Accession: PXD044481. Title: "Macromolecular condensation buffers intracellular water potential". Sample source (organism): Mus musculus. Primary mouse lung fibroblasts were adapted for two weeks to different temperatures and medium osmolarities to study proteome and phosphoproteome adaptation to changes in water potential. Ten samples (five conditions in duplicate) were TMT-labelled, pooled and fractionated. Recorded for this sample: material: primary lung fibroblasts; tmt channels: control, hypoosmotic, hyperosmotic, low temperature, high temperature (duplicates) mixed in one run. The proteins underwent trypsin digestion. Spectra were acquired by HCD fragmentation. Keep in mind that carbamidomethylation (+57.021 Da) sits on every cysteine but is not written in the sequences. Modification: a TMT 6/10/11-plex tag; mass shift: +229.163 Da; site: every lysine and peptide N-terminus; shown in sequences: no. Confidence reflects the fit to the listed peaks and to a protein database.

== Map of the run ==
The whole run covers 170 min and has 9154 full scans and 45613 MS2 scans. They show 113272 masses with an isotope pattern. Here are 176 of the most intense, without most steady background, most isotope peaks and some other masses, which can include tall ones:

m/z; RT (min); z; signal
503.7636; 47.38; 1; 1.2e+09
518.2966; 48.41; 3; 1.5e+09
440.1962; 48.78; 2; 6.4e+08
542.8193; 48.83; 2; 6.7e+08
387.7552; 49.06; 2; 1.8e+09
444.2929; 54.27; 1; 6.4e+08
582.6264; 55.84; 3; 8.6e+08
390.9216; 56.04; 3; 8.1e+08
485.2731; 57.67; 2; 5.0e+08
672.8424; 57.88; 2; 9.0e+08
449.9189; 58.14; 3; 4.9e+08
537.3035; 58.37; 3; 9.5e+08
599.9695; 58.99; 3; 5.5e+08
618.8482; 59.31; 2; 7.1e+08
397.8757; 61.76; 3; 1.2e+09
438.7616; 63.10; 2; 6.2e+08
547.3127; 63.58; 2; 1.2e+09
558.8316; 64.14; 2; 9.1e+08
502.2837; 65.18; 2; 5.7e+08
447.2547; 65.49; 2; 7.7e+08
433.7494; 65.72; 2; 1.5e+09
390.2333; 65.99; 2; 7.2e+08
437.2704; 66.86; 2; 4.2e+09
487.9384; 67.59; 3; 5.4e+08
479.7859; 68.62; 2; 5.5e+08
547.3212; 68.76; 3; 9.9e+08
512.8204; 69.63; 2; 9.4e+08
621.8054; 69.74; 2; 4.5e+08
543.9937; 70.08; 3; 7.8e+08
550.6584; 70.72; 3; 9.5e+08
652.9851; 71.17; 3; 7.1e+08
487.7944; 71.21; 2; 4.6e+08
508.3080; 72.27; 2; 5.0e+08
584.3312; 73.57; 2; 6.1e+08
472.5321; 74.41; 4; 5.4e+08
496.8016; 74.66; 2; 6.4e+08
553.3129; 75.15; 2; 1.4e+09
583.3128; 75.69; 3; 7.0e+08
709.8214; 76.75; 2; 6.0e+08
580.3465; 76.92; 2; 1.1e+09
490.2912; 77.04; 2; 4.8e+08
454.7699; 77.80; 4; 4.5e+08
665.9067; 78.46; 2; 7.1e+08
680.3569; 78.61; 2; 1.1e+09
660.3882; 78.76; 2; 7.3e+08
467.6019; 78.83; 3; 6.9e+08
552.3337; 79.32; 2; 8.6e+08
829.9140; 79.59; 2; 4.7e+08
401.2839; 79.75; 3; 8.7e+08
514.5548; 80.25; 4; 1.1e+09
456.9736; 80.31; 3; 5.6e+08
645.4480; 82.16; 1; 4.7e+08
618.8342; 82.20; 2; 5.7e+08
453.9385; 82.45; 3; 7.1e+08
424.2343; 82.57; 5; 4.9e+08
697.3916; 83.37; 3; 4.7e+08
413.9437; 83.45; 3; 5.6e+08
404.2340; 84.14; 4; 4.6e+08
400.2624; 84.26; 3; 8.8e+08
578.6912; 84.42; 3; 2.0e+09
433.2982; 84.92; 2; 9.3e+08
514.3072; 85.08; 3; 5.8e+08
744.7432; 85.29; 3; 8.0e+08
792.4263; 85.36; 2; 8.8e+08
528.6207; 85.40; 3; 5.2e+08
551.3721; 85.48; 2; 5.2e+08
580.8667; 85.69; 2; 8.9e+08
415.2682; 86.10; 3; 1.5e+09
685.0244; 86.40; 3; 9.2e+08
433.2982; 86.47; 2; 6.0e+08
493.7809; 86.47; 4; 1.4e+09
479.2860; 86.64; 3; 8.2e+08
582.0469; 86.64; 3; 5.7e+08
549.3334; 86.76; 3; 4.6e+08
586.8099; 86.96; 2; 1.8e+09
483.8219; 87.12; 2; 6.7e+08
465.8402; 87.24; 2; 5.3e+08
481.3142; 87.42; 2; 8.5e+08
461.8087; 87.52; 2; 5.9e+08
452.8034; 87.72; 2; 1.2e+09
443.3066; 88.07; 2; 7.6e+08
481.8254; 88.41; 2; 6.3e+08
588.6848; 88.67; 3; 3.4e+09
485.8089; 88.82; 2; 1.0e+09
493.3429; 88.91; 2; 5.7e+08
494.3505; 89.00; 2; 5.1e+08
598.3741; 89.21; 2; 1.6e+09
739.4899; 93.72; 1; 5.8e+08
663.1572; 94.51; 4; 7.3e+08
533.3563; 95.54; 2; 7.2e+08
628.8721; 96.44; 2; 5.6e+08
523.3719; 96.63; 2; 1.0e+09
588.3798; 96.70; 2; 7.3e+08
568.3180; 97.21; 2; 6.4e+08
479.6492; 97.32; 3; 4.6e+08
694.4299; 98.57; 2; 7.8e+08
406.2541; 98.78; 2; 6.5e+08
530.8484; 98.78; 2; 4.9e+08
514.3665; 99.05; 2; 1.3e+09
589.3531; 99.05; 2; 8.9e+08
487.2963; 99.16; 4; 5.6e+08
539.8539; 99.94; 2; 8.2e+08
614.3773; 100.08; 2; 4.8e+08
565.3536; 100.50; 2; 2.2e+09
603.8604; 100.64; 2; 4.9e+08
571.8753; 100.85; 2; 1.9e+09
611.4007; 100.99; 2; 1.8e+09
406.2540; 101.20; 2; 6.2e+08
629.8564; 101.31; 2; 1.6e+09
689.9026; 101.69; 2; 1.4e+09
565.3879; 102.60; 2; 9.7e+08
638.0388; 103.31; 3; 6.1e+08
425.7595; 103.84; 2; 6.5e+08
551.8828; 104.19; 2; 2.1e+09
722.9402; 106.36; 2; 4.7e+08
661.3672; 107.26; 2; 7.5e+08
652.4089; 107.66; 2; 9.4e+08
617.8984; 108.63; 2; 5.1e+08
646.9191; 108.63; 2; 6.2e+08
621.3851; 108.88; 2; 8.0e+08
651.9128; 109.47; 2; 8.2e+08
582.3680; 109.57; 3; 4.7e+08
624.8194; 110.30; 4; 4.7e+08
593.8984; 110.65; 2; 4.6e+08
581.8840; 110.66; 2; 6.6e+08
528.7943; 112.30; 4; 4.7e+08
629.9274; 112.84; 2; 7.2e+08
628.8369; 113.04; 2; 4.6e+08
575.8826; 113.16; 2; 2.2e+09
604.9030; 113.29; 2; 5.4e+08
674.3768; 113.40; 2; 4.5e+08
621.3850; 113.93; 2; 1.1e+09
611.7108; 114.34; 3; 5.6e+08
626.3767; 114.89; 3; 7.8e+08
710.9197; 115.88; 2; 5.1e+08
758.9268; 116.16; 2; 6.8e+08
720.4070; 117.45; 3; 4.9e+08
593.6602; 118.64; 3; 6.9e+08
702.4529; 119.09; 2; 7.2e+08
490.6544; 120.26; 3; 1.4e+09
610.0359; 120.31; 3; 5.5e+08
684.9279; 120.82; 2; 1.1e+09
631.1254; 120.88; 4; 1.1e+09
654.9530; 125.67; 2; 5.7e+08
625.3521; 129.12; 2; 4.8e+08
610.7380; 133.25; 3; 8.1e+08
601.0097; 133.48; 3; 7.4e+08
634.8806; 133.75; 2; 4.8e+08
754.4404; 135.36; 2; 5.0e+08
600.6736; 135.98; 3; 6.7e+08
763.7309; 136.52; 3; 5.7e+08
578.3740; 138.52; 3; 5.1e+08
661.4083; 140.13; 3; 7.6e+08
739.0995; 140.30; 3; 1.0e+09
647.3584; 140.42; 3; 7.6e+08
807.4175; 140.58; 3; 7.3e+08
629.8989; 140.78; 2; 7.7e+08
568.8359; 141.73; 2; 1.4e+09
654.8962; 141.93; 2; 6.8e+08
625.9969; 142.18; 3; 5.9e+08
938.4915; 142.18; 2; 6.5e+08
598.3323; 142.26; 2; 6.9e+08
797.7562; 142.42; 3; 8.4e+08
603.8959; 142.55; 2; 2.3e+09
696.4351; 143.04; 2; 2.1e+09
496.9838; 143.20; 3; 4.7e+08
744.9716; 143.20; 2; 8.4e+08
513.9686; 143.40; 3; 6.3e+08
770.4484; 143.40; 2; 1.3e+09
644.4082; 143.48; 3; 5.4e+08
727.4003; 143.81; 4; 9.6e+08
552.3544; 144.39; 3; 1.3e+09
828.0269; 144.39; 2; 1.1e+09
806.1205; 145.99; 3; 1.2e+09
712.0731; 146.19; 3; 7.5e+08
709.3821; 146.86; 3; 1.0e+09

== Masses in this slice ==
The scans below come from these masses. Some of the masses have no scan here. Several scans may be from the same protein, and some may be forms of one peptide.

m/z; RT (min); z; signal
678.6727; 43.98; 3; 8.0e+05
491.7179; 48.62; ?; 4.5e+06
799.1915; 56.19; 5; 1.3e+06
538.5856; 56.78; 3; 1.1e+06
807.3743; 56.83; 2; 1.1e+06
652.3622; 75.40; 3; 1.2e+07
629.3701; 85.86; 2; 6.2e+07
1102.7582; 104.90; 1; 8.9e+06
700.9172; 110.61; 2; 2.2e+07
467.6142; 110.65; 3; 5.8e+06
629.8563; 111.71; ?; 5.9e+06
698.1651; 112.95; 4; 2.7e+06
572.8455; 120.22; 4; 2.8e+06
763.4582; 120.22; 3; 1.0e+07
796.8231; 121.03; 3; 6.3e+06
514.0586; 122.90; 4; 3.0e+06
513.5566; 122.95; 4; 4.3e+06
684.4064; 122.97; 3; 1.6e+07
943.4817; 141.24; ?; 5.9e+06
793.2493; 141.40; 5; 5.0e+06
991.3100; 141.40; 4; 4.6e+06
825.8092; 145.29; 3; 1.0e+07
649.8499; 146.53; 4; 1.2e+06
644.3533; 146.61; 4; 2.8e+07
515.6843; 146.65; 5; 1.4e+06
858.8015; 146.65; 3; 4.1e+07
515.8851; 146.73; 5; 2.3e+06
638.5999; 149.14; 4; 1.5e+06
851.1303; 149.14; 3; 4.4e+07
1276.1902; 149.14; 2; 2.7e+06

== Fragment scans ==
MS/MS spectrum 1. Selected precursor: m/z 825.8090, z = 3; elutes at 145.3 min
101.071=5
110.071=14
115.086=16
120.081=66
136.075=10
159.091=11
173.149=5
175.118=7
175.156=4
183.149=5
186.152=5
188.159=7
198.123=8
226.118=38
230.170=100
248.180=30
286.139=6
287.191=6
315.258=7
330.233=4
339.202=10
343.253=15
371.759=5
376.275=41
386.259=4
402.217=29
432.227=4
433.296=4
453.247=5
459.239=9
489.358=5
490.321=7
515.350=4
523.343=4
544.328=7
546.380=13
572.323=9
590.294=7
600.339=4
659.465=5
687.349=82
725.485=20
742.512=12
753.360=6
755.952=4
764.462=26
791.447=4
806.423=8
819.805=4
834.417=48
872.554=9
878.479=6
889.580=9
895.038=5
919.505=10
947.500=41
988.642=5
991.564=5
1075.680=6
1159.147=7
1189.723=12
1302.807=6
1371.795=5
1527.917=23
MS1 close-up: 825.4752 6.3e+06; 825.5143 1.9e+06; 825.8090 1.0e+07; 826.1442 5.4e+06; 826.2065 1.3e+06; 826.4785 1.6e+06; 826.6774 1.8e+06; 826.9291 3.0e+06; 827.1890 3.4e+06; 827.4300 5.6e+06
Candidates: no confident match
Several fragments fit a peptide of similar m/z: LFTAESLIGLK, 2+, precursor 825.51. Ions: y1 376.275, y2 489.358, b2 490.321, y3 546.380, y4 659.465, b5 791.447, b6 878.479, b7 991.564

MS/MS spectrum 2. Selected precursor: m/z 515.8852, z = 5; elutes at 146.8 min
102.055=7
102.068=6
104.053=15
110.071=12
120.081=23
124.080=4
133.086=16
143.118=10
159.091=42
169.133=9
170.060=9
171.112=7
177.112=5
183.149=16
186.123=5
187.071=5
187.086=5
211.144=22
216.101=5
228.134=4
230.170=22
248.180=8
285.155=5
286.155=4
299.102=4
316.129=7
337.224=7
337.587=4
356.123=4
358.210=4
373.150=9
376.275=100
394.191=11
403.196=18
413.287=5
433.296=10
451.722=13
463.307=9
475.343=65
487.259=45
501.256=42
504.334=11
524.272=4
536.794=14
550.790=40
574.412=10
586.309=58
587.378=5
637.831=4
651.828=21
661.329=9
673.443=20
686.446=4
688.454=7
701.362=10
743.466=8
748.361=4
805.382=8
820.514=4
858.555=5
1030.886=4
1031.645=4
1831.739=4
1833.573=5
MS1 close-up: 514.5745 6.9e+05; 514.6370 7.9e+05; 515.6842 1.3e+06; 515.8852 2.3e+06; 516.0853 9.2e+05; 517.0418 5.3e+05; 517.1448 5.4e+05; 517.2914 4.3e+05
Candidates:
#1 YMHSGPVVAMVWEGLNVVK with an M+1 precursor | secure
From: Nucleoside diphosphate kinase (Nme1nme2, E9PZF0)
Annotation:
mz,ion
376.275,y1
475.343,y2
574.412,y3
688.454,y4
858.555,y6
524.272,b2
661.329,b3
748.361,b4
805.382,b5
403.196,b5++
451.722,b6++
501.256,b7++
550.790,b8++
586.309,b9++
651.828,b10++
701.362,b11++
394.191,b5-H2O++
143.118,internal VA-CO
171.112,internal VA
187.071,internal EG
228.134,internal LN
285.155,internal GLN
286.155,internal VW
316.129,internal WE
373.150,internal WEG
102.055,immonium E
104.053,immonium M
110.071,immonium H
159.091,immonium W
230.170,tag ion

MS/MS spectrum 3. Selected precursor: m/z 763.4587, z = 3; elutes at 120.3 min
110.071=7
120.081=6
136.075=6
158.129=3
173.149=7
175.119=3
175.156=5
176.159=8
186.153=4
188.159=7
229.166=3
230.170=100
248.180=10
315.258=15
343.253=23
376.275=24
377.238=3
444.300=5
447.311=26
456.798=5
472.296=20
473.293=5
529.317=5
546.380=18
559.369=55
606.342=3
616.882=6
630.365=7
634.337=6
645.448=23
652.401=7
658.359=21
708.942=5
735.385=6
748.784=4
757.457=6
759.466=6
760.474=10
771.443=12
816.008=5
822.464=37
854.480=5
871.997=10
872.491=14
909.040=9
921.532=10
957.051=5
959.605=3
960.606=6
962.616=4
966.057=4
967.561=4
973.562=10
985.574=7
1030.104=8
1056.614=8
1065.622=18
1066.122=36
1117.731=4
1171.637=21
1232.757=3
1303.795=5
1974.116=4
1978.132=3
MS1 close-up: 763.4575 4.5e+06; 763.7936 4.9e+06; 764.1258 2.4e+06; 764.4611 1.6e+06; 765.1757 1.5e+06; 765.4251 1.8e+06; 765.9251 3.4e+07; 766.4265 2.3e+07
Candidates:
#1 LEGELTLADKDVVAK | secure
From: AHNAK nucleoprotein 2 (Ahnak2, A0A7N9VR94)
Annotation:
mz,ion
376.275,y1
447.311,y2
546.380,y3
645.448,y4
760.474,y5
1117.731,y6
559.369,y6++
1232.757,y7
616.882,y7++
1303.795,y8
652.401,y8++
708.942,y9++
759.466,y10++
816.008,y11++
909.040,y13++
973.562,y14++
343.253,b1
472.296,b2
529.317,b3
658.359,b4
771.443,b5
872.491,b6
985.574,b7
1056.614,b8
1171.637,b9
822.464,b11++
871.997,b12++
921.532,b13++
957.051,b14++
854.480,b6-H2O
967.561,b7-H2O
315.258,a1
444.300,a2
630.365,a4
757.457,precursor-H2O+++
473.293,internal DK
230.170,tag ion

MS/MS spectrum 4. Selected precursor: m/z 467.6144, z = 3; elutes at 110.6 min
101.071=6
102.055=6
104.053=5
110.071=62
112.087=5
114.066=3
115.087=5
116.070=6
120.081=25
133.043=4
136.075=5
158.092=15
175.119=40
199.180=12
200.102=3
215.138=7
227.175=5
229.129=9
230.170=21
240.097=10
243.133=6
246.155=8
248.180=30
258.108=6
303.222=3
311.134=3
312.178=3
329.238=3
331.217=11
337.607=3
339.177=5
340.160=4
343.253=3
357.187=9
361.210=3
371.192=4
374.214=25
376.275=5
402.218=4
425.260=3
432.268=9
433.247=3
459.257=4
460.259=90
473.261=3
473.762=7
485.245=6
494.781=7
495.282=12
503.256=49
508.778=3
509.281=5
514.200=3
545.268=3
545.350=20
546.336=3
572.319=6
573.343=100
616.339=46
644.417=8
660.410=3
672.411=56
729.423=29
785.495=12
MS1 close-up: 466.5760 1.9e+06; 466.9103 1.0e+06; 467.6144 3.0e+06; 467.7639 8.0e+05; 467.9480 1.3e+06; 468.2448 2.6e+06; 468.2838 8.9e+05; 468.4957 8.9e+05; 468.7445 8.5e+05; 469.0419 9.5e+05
Candidates:
#1 TELVLLEQAR | secure
From: AHNAK nucleoprotein 2 (Ahnak2, A0A7N9VR94)
Annotation:
mz,ion
175.119,y1
246.155,y2
374.214,y3
503.256,y4
616.339,y5
729.423,y6
331.217,b1
460.259,b2
573.343,b3
672.411,b4
785.495,b5
158.092,y1-NH3
229.129,y2-NH3
357.187,y3-NH3
485.245,y4-H2O
303.222,a1
432.268,a2
545.350,a3
644.417,a4
199.180,internal LL-CO
200.102,internal QA
215.138,internal EL-CO
227.175,internal LL
240.097,internal EQ-H2O
243.133,internal EL
258.108,internal EQ
371.192,internal LEQ
101.071,immonium Q
102.055,immonium E
112.087,immonium R-NH3
230.170,tag ion

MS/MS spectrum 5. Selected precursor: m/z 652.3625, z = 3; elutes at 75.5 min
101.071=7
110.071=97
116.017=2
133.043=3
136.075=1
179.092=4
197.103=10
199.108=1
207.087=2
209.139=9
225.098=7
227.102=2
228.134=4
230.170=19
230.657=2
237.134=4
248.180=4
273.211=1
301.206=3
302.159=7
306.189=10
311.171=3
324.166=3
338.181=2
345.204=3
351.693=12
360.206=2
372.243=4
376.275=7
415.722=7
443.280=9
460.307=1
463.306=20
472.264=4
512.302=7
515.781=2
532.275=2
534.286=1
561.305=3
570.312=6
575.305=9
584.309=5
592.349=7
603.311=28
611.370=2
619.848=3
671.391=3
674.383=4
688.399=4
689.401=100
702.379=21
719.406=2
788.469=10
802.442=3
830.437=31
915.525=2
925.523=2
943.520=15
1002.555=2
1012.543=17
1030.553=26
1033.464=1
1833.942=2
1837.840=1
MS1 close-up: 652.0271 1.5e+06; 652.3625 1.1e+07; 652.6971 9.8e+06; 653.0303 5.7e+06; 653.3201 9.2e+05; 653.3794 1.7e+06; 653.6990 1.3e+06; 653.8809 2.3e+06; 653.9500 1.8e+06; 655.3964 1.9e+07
Candidates:
#1 AAACVQLSHVPESK | secure
From: AHNAK nucleoprotein 2 (Ahnak2, A0A7N9VR94)
Annotation:
mz,ion
376.275,y1
463.306,y2
592.349,y3
689.401,y4
345.204,y4++
788.469,y5
925.523,y6
301.206,b1
372.243,b2
443.280,b3
603.311,b4
702.379,b5
830.437,b6
943.520,b7
1030.553,b8
584.309,b9++
671.391,y4-H2O
575.305,b9-H2O++
273.211,a1
674.383,a5
802.442,a6
915.525,a7
1002.555,a8
197.103,internal SH-CO
199.108,internal PE-CO
207.087,internal SH-H2O
209.139,internal HV-CO
225.098,internal SH
227.102,internal PE
228.134,internal VQ
237.134,internal HV
324.166,internal SHV
338.181,internal LSH
101.071,immonium Q
110.071,immonium H
133.043,immonium C(cam)
230.170,tag ion

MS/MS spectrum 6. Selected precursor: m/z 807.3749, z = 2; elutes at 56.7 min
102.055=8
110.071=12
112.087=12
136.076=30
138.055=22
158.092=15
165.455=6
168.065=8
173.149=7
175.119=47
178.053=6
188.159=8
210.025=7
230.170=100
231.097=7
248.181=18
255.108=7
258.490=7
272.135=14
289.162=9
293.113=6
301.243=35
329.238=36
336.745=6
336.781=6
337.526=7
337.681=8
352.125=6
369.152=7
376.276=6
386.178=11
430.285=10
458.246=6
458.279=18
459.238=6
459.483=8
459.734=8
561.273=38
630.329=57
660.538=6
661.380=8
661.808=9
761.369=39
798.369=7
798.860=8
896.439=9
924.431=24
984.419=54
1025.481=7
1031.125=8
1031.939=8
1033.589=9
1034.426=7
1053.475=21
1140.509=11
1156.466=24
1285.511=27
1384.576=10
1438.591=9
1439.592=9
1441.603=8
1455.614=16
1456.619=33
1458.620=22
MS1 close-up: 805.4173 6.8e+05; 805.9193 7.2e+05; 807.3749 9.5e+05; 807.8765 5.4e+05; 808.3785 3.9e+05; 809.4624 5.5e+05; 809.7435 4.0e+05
Candidates:
#1 VEGDMYESANNR | secure
From: Histone acetyltransferase p300 (Ep300, B2RWS6)
Annotation:
mz,ion
175.119,y1
289.162,y2
561.273,y5
984.419,y8
1156.466,y10
1285.511,y11
329.238,b1
458.279,b2
630.329,b4
761.369,b5
924.431,b6
1053.475,b7
1140.509,b8
158.092,y1-NH3
272.135,y2-NH3
386.178,y3-NH3
301.243,a1
430.285,a2
896.439,a6
1025.481,a7
798.369,precursor-H2O++
798.860,precursor-NH3++
293.113,internal YE
102.055,immonium E
112.087,immonium R-NH3
136.076,immonium Y
230.170,tag ion

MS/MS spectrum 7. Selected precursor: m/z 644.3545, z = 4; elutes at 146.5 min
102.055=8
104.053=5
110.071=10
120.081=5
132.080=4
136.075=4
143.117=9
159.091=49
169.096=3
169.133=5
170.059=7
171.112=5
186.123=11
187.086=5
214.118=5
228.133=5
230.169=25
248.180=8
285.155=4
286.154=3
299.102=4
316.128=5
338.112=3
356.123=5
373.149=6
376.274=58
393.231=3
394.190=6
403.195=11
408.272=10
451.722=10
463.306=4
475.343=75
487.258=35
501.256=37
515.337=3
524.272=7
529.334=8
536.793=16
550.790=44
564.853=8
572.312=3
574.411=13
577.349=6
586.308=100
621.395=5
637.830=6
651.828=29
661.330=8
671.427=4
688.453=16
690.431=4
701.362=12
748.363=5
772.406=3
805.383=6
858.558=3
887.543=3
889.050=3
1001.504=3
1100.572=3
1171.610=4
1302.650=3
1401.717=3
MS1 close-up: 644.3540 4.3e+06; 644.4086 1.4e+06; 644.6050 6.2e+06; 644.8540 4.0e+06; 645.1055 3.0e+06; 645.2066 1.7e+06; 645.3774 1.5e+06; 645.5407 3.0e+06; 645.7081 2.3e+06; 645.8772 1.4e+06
Candidates:
#1 YMHSGPVVAMVWEGLNVVK | secure
From: Nucleoside diphosphate kinase (Nme1nme2, E9PZF0)
Annotation:
mz,ion
376.274,y1
475.343,y2
574.411,y3
688.453,y4
858.558,y6
393.231,b1
524.272,b2
661.330,b3
748.363,b4
805.383,b5
403.195,b5++
451.722,b6++
1001.504,b7
501.256,b7++
1100.572,b8
550.790,b8++
1171.610,b9
586.308,b9++
1302.650,b10
651.828,b10++
1401.717,b11
701.362,b11++
671.427,y4-NH3
394.190,b5-H2O++
143.117,internal VA-CO
171.112,internal VA
186.123,internal NV-CO
214.118,internal NV
228.133,internal LN
285.155,internal GLN
286.154,internal VW
316.128,internal WE
373.149,internal WEG
102.055,immonium E
104.053,immonium M
110.071,immonium H
136.075,immonium Y
159.091,immonium W
230.169,tag ion

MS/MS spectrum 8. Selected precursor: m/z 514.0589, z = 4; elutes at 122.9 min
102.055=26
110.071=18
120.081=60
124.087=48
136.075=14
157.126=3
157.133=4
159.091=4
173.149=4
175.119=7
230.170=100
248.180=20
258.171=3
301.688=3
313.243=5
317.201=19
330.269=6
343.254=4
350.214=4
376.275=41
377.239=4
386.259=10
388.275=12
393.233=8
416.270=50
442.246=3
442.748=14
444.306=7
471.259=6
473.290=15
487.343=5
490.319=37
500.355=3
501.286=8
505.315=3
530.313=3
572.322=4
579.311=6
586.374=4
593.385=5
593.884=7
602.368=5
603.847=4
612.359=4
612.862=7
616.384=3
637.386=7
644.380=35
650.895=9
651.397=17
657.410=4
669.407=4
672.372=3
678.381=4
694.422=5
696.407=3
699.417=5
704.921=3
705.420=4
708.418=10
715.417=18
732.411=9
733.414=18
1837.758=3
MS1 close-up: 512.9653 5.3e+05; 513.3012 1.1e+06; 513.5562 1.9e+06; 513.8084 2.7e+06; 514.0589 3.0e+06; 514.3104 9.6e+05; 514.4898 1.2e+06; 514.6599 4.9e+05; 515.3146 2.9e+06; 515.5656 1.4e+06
Candidates:
#1 SVVEALKDNFNK with an M+2 precursor | secure
From: Ribosome-recycling factor, mitochondrial (Mrrf, Q9D6S7)
Annotation:
mz,ion
376.275,y1
490.319,y2
637.386,y3
612.359,y6++
317.201,b1
416.270,b2
644.380,b4
715.417,b5
593.385,b7++
650.895,b8++
473.290,y2-NH3
733.414,y4-H2O
603.847,y6-NH3++
388.275,a2
487.343,a3
616.384,a4
586.374,internal LKD
657.410,internal ALKD
102.055,immonium E
120.081,immonium F
230.170,tag ion
593.884,b7++ M+1
612.862,y6++ M+1
651.397,b8++ M+1

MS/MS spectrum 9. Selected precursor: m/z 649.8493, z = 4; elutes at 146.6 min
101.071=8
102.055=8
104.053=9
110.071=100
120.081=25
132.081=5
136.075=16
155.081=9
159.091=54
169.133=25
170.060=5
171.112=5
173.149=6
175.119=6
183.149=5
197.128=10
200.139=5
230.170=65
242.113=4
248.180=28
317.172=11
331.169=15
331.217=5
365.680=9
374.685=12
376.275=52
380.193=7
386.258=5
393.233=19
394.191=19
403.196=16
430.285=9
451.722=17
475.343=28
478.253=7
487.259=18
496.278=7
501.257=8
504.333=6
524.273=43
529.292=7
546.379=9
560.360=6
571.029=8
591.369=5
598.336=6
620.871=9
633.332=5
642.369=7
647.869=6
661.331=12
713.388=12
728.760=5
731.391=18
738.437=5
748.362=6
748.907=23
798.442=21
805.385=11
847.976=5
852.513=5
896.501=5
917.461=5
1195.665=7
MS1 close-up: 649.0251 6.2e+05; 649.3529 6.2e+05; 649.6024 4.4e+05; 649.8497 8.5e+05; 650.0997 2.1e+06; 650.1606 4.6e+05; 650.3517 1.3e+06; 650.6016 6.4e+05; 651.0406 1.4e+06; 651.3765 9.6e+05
Against scan 7, this peptide measures about 21.98 Da heavier. The peaks in common include scan 7's b3, b4, b5, b5++, b6++, b7++, y1 and y2.
Candidates:
#1 YMHSGPVVAMVWEGLNVVK with a sodium ion in place of a proton (+21.982 Da); the site is not settled | probable
From: Nucleoside diphosphate kinase (Nme1nme2, E9PZF0)
Annotation:
mz,ion
376.275,y1
475.343,y2
1195.665,y8
598.336,y8++
647.869,y9++
713.388,y10++
748.907,y11++
798.442,y12++
847.976,y13++
896.501,y14++
393.233,b1
524.273,b2
661.331,b3
331.169,b3++
748.362,b4
374.685,b4++
805.385,b5
403.196,b5++
451.722,b6++
501.257,b7++
365.680,b4-H2O++
394.191,b5-H2O++
496.278,a2
633.332,a3
155.081,internal GP
169.133,internal PV-CO
171.112,internal VA
197.128,internal PV
242.113,internal SGP
104.053,immonium M
110.071,immonium H
136.075,immonium Y
159.091,immonium W
230.170,tag ion

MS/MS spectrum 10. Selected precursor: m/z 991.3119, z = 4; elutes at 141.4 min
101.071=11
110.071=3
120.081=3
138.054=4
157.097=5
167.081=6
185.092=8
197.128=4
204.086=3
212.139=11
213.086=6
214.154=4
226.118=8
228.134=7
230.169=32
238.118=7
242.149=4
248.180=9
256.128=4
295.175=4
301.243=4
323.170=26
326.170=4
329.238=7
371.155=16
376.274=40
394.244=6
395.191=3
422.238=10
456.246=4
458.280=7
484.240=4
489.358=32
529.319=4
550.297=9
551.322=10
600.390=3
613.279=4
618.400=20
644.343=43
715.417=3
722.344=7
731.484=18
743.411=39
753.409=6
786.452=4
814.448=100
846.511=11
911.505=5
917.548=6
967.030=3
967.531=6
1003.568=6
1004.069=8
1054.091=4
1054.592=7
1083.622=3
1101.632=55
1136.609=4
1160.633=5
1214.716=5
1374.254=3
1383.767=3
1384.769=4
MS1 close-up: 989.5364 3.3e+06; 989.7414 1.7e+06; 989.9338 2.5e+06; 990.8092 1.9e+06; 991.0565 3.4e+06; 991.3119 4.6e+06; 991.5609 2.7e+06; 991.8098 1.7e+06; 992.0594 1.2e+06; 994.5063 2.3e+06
Candidates:
#1 VEADVAPPQVQGDLKTPDLSVQLPSADLELK with an M+2 precursor | probable
From: AHNAK nucleoprotein 2 (Ahnak2, A0A7N9VR94)
Annotation:
mz,ion
376.274,y1
489.358,y2
618.400,y3
731.484,y4
846.511,y5
917.548,y6
1101.632,y8
551.322,y8++
1214.716,y9
329.238,b1
458.280,b2
529.319,b3
644.343,b4
743.411,b5
814.448,b6
911.505,b7
1136.609,b9
1003.568,b15++
1054.091,b16++
600.390,y3-H2O
1083.622,y8-H2O
301.243,a1
715.417,a5
786.452,a6
157.097,internal PS-CO
167.081,internal PS-H2O
185.092,internal PS
213.086,internal PD
214.154,internal QL-CO
226.118,internal PQ
228.134,internal QV
238.118,internal PSA-H2O
242.149,internal QL
256.128,internal PSA
323.170,internal PPQ
326.170,internal PDL
371.155,internal PSAD
422.238,internal PPQV
484.240,internal PSADL
550.297,internal PPQVQ
613.279,internal PSADLE
101.071,immonium Q
230.169,tag ion
1004.069,b15++ M+1
1054.592,b16++ M+1

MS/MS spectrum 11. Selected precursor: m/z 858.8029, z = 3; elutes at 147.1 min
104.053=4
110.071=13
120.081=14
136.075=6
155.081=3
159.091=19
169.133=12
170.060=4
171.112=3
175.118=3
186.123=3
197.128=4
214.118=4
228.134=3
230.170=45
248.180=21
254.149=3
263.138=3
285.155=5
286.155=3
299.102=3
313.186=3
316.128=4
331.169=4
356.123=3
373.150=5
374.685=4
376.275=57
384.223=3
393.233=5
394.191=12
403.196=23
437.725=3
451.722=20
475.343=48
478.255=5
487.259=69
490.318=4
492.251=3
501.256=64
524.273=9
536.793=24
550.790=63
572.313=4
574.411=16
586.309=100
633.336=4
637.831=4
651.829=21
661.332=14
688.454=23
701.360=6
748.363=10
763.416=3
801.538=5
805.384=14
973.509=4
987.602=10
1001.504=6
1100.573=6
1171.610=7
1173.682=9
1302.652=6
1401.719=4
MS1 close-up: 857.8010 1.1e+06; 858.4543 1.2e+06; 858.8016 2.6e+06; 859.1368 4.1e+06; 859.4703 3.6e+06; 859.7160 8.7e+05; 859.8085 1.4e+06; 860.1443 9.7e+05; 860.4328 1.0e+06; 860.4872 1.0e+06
Same neutral mass as scan 7, at another charge. Recurring here: scan 7's b10, b10++, b11, b11++, y1, y2, y3 and y4.
Candidates:
#1 YMHSGPVVAMVWEGLNVVK | secure
From: Nucleoside diphosphate kinase (Nme1nme2, E9PZF0)
Annotation:
mz,ion
376.275,y1
475.343,y2
574.411,y3
688.454,y4
801.538,y5
987.602,y7
1173.682,y8
393.233,b1
524.273,b2
661.332,b3
331.169,b3++
748.363,b4
374.685,b4++
805.384,b5
403.196,b5++
451.722,b6++
1001.504,b7
501.256,b7++
1100.573,b8
550.790,b8++
1171.610,b9
586.309,b9++
1302.652,b10
651.829,b10++
1401.719,b11
701.360,b11++
394.191,b5-H2O++
492.251,b7-H2O++
633.336,a3
973.509,a7
155.081,internal GP
169.133,internal PV-CO
171.112,internal VA
186.123,internal NV-CO
197.128,internal PV
214.118,internal NV
228.134,internal LN
254.149,internal GPV
285.155,internal GLN
286.155,internal VW
313.186,internal NVV
316.128,internal WE
373.150,internal WEG
384.223,internal GLNV
104.053,immonium M
110.071,immonium H
136.075,immonium Y
159.091,immonium W
230.170,tag ion

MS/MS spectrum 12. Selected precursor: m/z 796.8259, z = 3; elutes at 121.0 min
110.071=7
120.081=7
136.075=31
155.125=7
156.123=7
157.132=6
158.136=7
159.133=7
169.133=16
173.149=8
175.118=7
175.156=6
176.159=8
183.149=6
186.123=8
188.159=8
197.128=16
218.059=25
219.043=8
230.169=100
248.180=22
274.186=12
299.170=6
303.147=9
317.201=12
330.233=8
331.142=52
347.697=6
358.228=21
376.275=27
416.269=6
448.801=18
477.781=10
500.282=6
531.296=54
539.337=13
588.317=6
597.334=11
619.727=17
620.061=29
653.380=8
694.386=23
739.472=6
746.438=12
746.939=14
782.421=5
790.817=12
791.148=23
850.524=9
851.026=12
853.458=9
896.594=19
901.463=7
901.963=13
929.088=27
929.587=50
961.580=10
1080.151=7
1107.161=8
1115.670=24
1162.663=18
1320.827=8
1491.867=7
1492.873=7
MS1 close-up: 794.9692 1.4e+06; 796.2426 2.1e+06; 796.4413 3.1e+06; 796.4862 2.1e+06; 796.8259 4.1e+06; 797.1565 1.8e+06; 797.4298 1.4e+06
Candidates:
#1 SVDGPIRLPIVDKYK with an M+1 precursor | secure
From: Eukaryotic peptide chain release factor GTP-binding subunit ERF3A (Gspt1, Q8R050)
Annotation:
mz,ion
376.275,y1
539.337,y2
896.594,y3
448.801,y3++
1320.827,y7
929.088,y12++
619.727,y12+++
317.201,b1
416.269,b2
531.296,b3
588.317,b4
477.781,b7++
1491.867,b12
746.438,b12++
790.817,precursor-NH3+++
136.075,immonium Y
230.169,tag ion
620.061,y12+++ M+1
746.939,b12++ M+1
791.148,precursor-NH3+++ M+1
929.587,y12++ M+1
1492.873,b12 M+1

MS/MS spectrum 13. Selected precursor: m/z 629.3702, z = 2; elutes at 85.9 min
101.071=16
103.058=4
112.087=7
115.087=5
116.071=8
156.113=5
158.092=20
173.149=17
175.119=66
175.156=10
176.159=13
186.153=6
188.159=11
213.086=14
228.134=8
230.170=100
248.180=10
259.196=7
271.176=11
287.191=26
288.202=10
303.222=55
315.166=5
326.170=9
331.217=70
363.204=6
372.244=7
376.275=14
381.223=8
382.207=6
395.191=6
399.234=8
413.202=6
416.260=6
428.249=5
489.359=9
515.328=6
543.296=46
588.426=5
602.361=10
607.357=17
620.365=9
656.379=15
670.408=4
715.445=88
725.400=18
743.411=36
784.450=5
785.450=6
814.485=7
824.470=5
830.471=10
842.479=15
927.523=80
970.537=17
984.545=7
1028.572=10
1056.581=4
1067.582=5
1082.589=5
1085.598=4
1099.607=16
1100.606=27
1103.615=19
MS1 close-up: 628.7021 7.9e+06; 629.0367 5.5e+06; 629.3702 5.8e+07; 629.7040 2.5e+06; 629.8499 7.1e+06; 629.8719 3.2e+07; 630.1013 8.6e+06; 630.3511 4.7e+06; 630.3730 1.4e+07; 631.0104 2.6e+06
Candidates:
#1 TPDLSVQLR | secure
From: AHNAK nucleoprotein 2 (Ahnak2, A0A7N9VR94)
Annotation:
mz,ion
175.119,y1
288.202,y2
416.260,y3
515.328,y4
602.361,y5
715.445,y6
830.471,y7
927.523,y8
331.217,b1
543.296,b3
656.379,b4
743.411,b5
842.479,b6
970.537,b7
158.092,y1-NH3
271.176,y2-NH3
399.234,y3-NH3
725.400,b5-H2O
824.470,b6-H2O
303.222,a1
814.485,a6
620.365,precursor-H2O++
213.086,internal PD
228.134,internal VQ
315.166,internal SVQ
326.170,internal PDL
413.202,internal PDLS
428.249,internal LSVQ
101.071,immonium Q
112.087,immonium R-NH3
230.170,tag ion

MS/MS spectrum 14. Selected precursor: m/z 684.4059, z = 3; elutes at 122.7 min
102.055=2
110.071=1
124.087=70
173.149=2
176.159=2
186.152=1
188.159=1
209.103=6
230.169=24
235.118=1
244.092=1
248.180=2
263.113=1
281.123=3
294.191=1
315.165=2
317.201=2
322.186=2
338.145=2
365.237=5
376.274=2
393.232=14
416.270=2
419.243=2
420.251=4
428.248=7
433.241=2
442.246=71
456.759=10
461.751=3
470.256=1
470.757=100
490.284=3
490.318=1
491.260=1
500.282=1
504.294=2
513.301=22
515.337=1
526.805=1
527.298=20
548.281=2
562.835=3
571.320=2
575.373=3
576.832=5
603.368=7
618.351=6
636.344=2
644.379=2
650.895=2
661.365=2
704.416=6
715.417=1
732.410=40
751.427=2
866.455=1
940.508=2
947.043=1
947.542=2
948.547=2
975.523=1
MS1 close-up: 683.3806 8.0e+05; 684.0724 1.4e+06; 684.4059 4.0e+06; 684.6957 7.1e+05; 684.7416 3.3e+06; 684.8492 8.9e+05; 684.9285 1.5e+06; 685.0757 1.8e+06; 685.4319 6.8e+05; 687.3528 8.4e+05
Candidates:
#1 SVVEALKDNFNK | probable
From: Ribosome-recycling factor, mitochondrial (Mrrf, Q9D6S7)
Annotation:
mz,ion
376.274,y1
490.318,y2
751.427,y4
866.455,y5
704.416,y8++
317.201,b1
416.270,b2
515.337,b3
644.379,b4
715.417,b5
650.895,b8++
102.055,immonium E
230.169,tag ion

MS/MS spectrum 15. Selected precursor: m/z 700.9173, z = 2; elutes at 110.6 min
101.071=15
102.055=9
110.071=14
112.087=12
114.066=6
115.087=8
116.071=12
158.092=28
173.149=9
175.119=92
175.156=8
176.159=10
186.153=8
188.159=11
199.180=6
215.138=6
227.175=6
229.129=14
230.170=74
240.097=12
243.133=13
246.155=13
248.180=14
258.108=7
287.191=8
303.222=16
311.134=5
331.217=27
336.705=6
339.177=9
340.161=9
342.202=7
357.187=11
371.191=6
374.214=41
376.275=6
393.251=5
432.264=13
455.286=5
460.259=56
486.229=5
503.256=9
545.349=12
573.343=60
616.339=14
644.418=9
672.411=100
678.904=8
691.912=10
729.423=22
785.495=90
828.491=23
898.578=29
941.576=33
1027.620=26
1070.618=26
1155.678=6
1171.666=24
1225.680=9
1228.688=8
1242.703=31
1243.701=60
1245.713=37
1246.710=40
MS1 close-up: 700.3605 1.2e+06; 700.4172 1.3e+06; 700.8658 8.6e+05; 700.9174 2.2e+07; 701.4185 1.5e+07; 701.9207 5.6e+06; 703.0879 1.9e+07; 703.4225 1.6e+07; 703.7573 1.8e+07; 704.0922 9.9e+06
The same neutral mass as scan 4, at another charge and at about the same time. Recurring here: that scan's b4, b5, y1, y2, y3, y4, y5 and y6.
Candidates:
#1 TELVLLEQAR | secure
From: AHNAK nucleoprotein 2 (Ahnak2, A0A7N9VR94)
Annotation:
mz,ion
175.119,y1
246.155,y2
374.214,y3
503.256,y4
616.339,y5
729.423,y6
828.491,y7
941.576,y8
1070.618,y9
331.217,b1
460.259,b2
573.343,b3
672.411,b4
785.495,b5
898.578,b6
1027.620,b7
1155.678,b8
158.092,y1-NH3
229.129,y2-NH3
357.187,y3-NH3
486.229,y4-NH3
303.222,a1
432.264,a2
545.349,a3
644.418,a4
691.912,precursor-H2O++
199.180,internal LL-CO
215.138,internal EL-CO
227.175,internal LL
240.097,internal EQ-H2O
243.133,internal EL
258.108,internal EQ
342.202,internal ELV
371.191,internal LEQ
455.286,internal ELVL
101.071,immonium Q
102.055,immonium E
112.087,immonium R-NH3
230.170,tag ion

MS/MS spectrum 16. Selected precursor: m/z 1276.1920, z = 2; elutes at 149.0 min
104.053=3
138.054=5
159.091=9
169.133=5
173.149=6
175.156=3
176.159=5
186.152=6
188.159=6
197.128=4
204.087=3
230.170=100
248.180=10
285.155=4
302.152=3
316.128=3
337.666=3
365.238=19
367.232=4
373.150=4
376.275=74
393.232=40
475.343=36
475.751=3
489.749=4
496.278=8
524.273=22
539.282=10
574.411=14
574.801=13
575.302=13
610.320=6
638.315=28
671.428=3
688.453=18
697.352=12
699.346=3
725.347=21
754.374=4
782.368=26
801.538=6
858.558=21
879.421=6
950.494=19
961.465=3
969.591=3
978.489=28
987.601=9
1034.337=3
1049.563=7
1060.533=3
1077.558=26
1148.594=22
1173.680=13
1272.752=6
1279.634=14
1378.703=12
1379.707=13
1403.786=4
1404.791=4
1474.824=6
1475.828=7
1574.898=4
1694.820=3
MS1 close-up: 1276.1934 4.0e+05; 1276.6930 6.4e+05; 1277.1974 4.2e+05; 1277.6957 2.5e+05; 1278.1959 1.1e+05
Candidates:
#1 YMNSGPVVAMVWEGLNVVK | secure
From: Nucleoside diphosphate kinase (Nme1nme2, E9PZF0)
Annotation:
mz,ion
376.275,y1
475.343,y2
574.411,y3
688.453,y4
801.538,y5
858.558,y6
987.601,y7
1173.680,y8
1272.752,y9
1403.786,y10
1474.824,y11
393.232,b1
524.273,b2
638.315,b3
725.347,b4
782.368,b5
879.421,b6
978.489,b7
1077.558,b8
1148.594,b9
1279.634,b10
1378.703,b11
671.428,y4-NH3
969.591,y7-H2O
961.465,b7-NH3
1060.533,b8-NH3
365.238,a1
496.278,a2
610.320,a3
697.352,a4
754.374,a5
950.494,a7
1049.563,a8
169.133,internal PV-CO
197.128,internal PV
285.155,internal GLN
302.152,internal VAM
316.128,internal WE
367.232,internal PVVA
373.150,internal WEG
104.053,immonium M
159.091,immonium W
230.170,tag ion
1379.707,b11 M+1
1404.791,y10 M+1
1475.828,y11 M+1

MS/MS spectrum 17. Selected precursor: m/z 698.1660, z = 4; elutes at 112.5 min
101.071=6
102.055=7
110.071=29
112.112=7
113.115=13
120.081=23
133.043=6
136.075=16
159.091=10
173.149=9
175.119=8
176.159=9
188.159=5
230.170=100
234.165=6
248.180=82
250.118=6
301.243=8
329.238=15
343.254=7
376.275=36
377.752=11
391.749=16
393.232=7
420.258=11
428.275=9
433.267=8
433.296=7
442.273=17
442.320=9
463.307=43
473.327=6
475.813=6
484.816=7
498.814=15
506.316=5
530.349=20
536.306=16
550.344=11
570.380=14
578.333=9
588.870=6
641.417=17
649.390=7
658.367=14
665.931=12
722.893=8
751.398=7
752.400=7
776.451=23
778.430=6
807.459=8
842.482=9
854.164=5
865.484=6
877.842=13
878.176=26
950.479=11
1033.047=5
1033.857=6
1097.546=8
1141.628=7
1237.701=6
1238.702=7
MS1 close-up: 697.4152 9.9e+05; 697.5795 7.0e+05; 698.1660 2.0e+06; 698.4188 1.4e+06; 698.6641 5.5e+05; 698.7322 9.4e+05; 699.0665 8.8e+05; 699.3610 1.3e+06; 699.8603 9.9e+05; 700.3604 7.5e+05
Candidates:
#1 LEGELALADKDVAAKDSK | probable
From: AHNAK nucleoprotein 2 (Ahnak2, A0A7N9VR94)
Annotation:
mz,ion
376.275,y1
463.307,y2
578.333,y3
588.870,y7++
550.344,y9+++
343.254,b1
842.482,b6
1141.628,b9
807.459,b11++
776.451,b16+++
102.055,immonium E
230.170,tag ion

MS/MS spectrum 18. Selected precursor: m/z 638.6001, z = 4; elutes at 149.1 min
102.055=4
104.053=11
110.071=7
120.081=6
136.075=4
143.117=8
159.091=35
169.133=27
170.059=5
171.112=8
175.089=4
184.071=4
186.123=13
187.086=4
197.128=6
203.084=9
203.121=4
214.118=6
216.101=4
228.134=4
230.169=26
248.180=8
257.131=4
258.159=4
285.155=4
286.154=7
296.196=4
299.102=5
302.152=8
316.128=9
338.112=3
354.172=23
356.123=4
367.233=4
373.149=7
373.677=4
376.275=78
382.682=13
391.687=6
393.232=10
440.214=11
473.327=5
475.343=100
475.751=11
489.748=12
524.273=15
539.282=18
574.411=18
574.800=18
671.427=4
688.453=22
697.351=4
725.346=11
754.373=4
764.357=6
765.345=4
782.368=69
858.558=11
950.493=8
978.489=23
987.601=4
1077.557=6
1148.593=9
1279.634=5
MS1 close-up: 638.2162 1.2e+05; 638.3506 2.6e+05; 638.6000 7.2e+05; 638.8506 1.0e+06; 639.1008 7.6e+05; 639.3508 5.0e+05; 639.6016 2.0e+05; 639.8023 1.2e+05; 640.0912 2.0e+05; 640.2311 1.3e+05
Same neutral mass as scan 16, in a different charge state and at about the same time. The peaks in common include that scan's b9, b10, y1, y2, y3, y4, y6 and y7.
Candidates:
#1 YMNSGPVVAMVWEGLNVVK | secure
From: Nucleoside diphosphate kinase (Nme1nme2, E9PZF0)
Annotation:
mz,ion
376.275,y1
475.343,y2
574.411,y3
688.453,y4
858.558,y6
987.601,y7
393.232,b1
524.273,b2
725.346,b4
782.368,b5
978.489,b7
1077.557,b8
1148.593,b9
1279.634,b10
671.427,y4-NH3
764.357,b5-H2O
765.345,b5-NH3
697.351,a4
754.373,a5
950.493,a7
143.117,internal VA-CO
169.133,internal PV-CO
171.112,internal VA
175.089,internal AM-CO
186.123,internal NV-CO
197.128,internal PV
203.084,internal AM
214.118,internal NV
228.134,internal LN
258.159,internal VW-CO
285.155,internal GLN
286.154,internal VW
296.196,internal PVV
302.152,internal VAM
316.128,internal WE
367.233,internal PVVA
373.149,internal WEG
102.055,immonium E
104.053,immonium M
136.075,immonium Y
159.091,immonium W
230.169,tag ion

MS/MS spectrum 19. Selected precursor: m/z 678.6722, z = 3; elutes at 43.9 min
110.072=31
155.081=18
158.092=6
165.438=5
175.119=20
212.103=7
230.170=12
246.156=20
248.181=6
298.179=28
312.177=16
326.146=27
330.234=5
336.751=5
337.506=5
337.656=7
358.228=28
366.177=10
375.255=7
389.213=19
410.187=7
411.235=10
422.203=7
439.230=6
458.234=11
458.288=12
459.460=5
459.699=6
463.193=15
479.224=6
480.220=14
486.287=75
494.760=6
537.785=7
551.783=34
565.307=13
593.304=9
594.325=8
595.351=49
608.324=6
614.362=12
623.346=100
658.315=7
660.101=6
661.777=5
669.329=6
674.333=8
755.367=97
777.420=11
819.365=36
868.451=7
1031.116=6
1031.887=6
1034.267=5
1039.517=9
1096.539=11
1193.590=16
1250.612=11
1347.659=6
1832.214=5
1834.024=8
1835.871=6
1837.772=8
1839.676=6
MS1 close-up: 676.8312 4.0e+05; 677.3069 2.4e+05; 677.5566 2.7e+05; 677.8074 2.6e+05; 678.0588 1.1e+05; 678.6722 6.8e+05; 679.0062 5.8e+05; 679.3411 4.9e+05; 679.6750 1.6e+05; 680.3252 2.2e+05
Candidates:
#1 QQHPGPGGNIPAEM(+15.99)EAR | secure
From: AHNAK nucleoprotein 2 (Ahnak2, A0A7N9VR94)
Annotation:
mz,ion
175.119,y1
246.156,y2
326.146,y5++
819.365,y7
410.187,y7++
358.228,b1
486.287,b2
623.346,b3
312.177,b3++
777.420,b5
389.213,b5++
494.760,b8++
551.783,b9++
608.324,b10++
158.092,y1-NH3
458.234,y4-CH4SO
658.315,y6-CH4SO
755.367,y7-CH4SO
868.451,y8-CH4SO
1039.517,y10-CH4SO
1096.539,y11-CH4SO
1193.590,y12-CH4SO
1250.612,y13-CH4SO
1347.659,y14-CH4SO
330.234,a1
458.288,a2
595.351,a3
155.081,internal PG
212.103,internal GPG
366.177,internal PGPGG
439.230,internal PGGNI
480.220,internal PGPGGN
110.072,immonium H
230.170,tag ion

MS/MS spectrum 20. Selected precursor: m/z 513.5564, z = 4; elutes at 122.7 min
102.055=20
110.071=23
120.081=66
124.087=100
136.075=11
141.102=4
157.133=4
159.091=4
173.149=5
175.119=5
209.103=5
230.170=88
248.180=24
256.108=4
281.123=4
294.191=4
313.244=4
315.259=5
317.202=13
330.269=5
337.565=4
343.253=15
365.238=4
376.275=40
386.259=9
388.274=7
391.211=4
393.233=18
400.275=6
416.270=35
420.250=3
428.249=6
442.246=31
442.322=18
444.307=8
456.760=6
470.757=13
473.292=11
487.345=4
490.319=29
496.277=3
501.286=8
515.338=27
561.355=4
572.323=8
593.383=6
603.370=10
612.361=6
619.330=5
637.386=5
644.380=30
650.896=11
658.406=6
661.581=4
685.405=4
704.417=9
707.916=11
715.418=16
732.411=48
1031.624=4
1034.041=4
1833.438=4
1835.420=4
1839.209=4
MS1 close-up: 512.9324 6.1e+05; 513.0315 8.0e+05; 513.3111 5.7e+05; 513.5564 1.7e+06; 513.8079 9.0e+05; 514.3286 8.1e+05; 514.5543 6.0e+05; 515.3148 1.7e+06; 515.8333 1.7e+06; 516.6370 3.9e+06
Same neutral mass as scan 14, at another charge and at about the same time. Recurring here: that scan's b2, b3, b4, b5, b8++, y1, y2 and y8++.
Candidates:
#1 SVVEALKDNFNK | secure
From: Ribosome-recycling factor, mitochondrial (Mrrf, Q9D6S7)
Annotation:
mz,ion
376.275,y1
490.319,y2
637.386,y3
612.361,y6++
704.417,y8++
317.202,b1
416.270,b2
515.338,b3
644.380,b4
715.418,b5
593.383,b7++
650.896,b8++
707.916,b9++
473.292,y2-NH3
388.274,a2
487.345,a3
102.055,immonium E
120.081,immonium F
230.170,tag ion

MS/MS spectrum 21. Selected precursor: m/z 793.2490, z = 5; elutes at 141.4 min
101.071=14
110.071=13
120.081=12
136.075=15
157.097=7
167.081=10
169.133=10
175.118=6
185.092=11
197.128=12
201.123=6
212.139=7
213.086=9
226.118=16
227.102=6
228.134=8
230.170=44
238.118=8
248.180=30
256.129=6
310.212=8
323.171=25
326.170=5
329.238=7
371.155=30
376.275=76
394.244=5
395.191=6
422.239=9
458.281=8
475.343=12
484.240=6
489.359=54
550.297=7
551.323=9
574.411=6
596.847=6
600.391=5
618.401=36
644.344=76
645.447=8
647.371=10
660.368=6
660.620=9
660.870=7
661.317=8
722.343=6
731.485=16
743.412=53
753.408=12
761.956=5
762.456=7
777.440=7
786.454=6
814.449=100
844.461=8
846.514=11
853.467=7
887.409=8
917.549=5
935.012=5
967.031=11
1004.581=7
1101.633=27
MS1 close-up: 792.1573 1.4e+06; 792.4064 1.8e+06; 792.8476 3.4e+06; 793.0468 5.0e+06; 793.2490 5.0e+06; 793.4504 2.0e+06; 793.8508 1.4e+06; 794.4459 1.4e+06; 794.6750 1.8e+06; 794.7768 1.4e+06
Candidates:
#1 VEADVAPPQVQGDLKTPDLSVQLPSADLELK with an M+2 precursor | probable
From: AHNAK nucleoprotein 2 (Ahnak2, A0A7N9VR94)
Annotation:
mz,ion
376.275,y1
489.359,y2
618.401,y3
731.485,y4
846.514,y5
917.549,y6
1004.581,y7
1101.633,y8
551.323,y8++
329.238,b1
458.281,b2
644.344,b4
743.412,b5
814.449,b6
600.391,y3-H2O
786.454,a6
157.097,internal PS-CO
167.081,internal PS-H2O
185.092,internal PS
201.123,internal LS
213.086,internal PD
226.118,internal PQ
228.134,internal QV
238.118,internal PSA-H2O
256.129,internal PSA
323.171,internal PPQ
326.170,internal PDL
371.155,internal PSAD
422.239,internal PPQV
484.240,internal PSADL
550.297,internal PPQVQ
101.071,immonium Q
230.170,tag ion

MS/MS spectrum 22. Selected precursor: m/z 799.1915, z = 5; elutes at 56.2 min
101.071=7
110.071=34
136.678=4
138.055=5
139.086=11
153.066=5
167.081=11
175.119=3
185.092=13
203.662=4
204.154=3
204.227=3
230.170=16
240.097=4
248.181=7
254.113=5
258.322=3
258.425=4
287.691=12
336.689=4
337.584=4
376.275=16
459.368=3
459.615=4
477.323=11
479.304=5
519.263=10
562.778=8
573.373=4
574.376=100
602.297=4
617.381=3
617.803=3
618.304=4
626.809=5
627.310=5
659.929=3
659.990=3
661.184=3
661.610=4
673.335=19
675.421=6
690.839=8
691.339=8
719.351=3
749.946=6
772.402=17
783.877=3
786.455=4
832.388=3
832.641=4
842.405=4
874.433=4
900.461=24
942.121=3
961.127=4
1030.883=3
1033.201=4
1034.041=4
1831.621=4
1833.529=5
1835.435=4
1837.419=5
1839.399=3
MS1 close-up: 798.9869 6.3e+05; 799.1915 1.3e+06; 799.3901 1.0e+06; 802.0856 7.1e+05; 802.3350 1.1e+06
Candidates:
#1 GEEGAVQHSQQGQENQDKDIADGCM(+15.99)ETPTK with an M+1 precursor | favoured
#2 GEEGAVQHSQQGQEN(+0.98)QDKDIADGCM(+15.99)ETPTK | outside chance
The extra dalton could be deamidation or an isotope peak.
From: AHNAK nucleoprotein 2 (Ahnak2, A0A7N9VR94)
Annotation (best match):
mz,ion
376.275,y1
477.323,y2
574.376,y3
287.691,y3++
675.421,y4
602.297,b4
673.335,b5
772.402,b6
900.461,b7
519.263,b8++
562.778,b9++
626.809,b10++
690.839,b11++
719.351,b12++
786.455,y5-H2O
617.803,b10-H2O++
101.071,immonium Q
110.071,immonium H
230.170,tag ion
618.304,b10-H2O++ M+1
627.310,b10++ M+1
691.339,b11++ M+1

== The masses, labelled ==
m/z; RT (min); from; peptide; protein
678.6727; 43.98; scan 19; QQHPGPGGNIPAEM(+15.99)EAR; Ahnak2
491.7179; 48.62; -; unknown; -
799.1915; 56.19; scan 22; GEEGAVQHSQQGQENQDKDIADGCM(+15.99)ETPTK with an M+1 precursor (uncertain); Ahnak2
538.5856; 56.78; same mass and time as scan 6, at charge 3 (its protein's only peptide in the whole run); VEGDMYESANNR; Ep300 (rests on one peptide)
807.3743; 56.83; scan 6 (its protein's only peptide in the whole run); VEGDMYESANNR; Ep300 (rests on one peptide)
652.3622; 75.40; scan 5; AAACVQLSHVPESK; Ahnak2
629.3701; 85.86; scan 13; TPDLSVQLR; Ahnak2
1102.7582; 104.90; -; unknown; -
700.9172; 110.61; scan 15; TELVLLEQAR; Ahnak2
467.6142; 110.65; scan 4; TELVLLEQAR; Ahnak2
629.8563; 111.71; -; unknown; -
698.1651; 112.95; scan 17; LEGELALADKDVAAKDSK; Ahnak2
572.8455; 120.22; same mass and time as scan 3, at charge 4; LEGELTLADKDVVAK; Ahnak2
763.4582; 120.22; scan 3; LEGELTLADKDVVAK; Ahnak2
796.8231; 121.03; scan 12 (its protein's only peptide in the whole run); SVDGPIRLPIVDKYK with an M+1 precursor; Gspt1 (rests on one peptide)
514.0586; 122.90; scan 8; SVVEALKDNFNK with an M+2 precursor; Mrrf
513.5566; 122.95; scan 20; SVVEALKDNFNK; Mrrf
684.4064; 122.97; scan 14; SVVEALKDNFNK; Mrrf
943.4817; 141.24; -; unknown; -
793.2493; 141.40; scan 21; VEADVAPPQVQGDLKTPDLSVQLPSADLELK with an M+2 precursor; Ahnak2
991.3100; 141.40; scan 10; VEADVAPPQVQGDLKTPDLSVQLPSADLELK with an M+2 precursor; Ahnak2
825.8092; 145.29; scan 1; unknown; -
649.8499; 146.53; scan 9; YMHSGPVVAMVWEGLNVVK with a sodium ion in place of a proton (+21.982 Da); the site is not settled; Nme1nme2
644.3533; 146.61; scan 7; YMHSGPVVAMVWEGLNVVK; Nme1nme2
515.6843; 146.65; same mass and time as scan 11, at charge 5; YMHSGPVVAMVWEGLNVVK; Nme1nme2
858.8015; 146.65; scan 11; YMHSGPVVAMVWEGLNVVK; Nme1nme2
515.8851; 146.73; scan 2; YMHSGPVVAMVWEGLNVVK with an M+1 precursor; Nme1nme2
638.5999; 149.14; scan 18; YMNSGPVVAMVWEGLNVVK; Nme1nme2
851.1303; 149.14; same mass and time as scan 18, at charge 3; YMNSGPVVAMVWEGLNVVK; Nme1nme2
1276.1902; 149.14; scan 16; YMNSGPVVAMVWEGLNVVK; Nme1nme2

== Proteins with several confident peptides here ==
- Scans 2, 7, 9, 11, 16 and 18: 2 peptides of Nucleoside diphosphate kinase (Nme1nme2, E9PZF0). These scans cover residues 67-85 and 182-200 of its 267 residues.
- Scans 3, 4, 5, 10, 13, 15, 17, 19, 21 and 22: 8 peptides of AHNAK nucleoprotein 2 (Ahnak2, A0A7N9VR94). These scans cover residues 195-224, 476-490, 525-555, 649-666, 1750-1758, 2962-2975, 3058-3074 and 3479-3488 of its 3501 residues.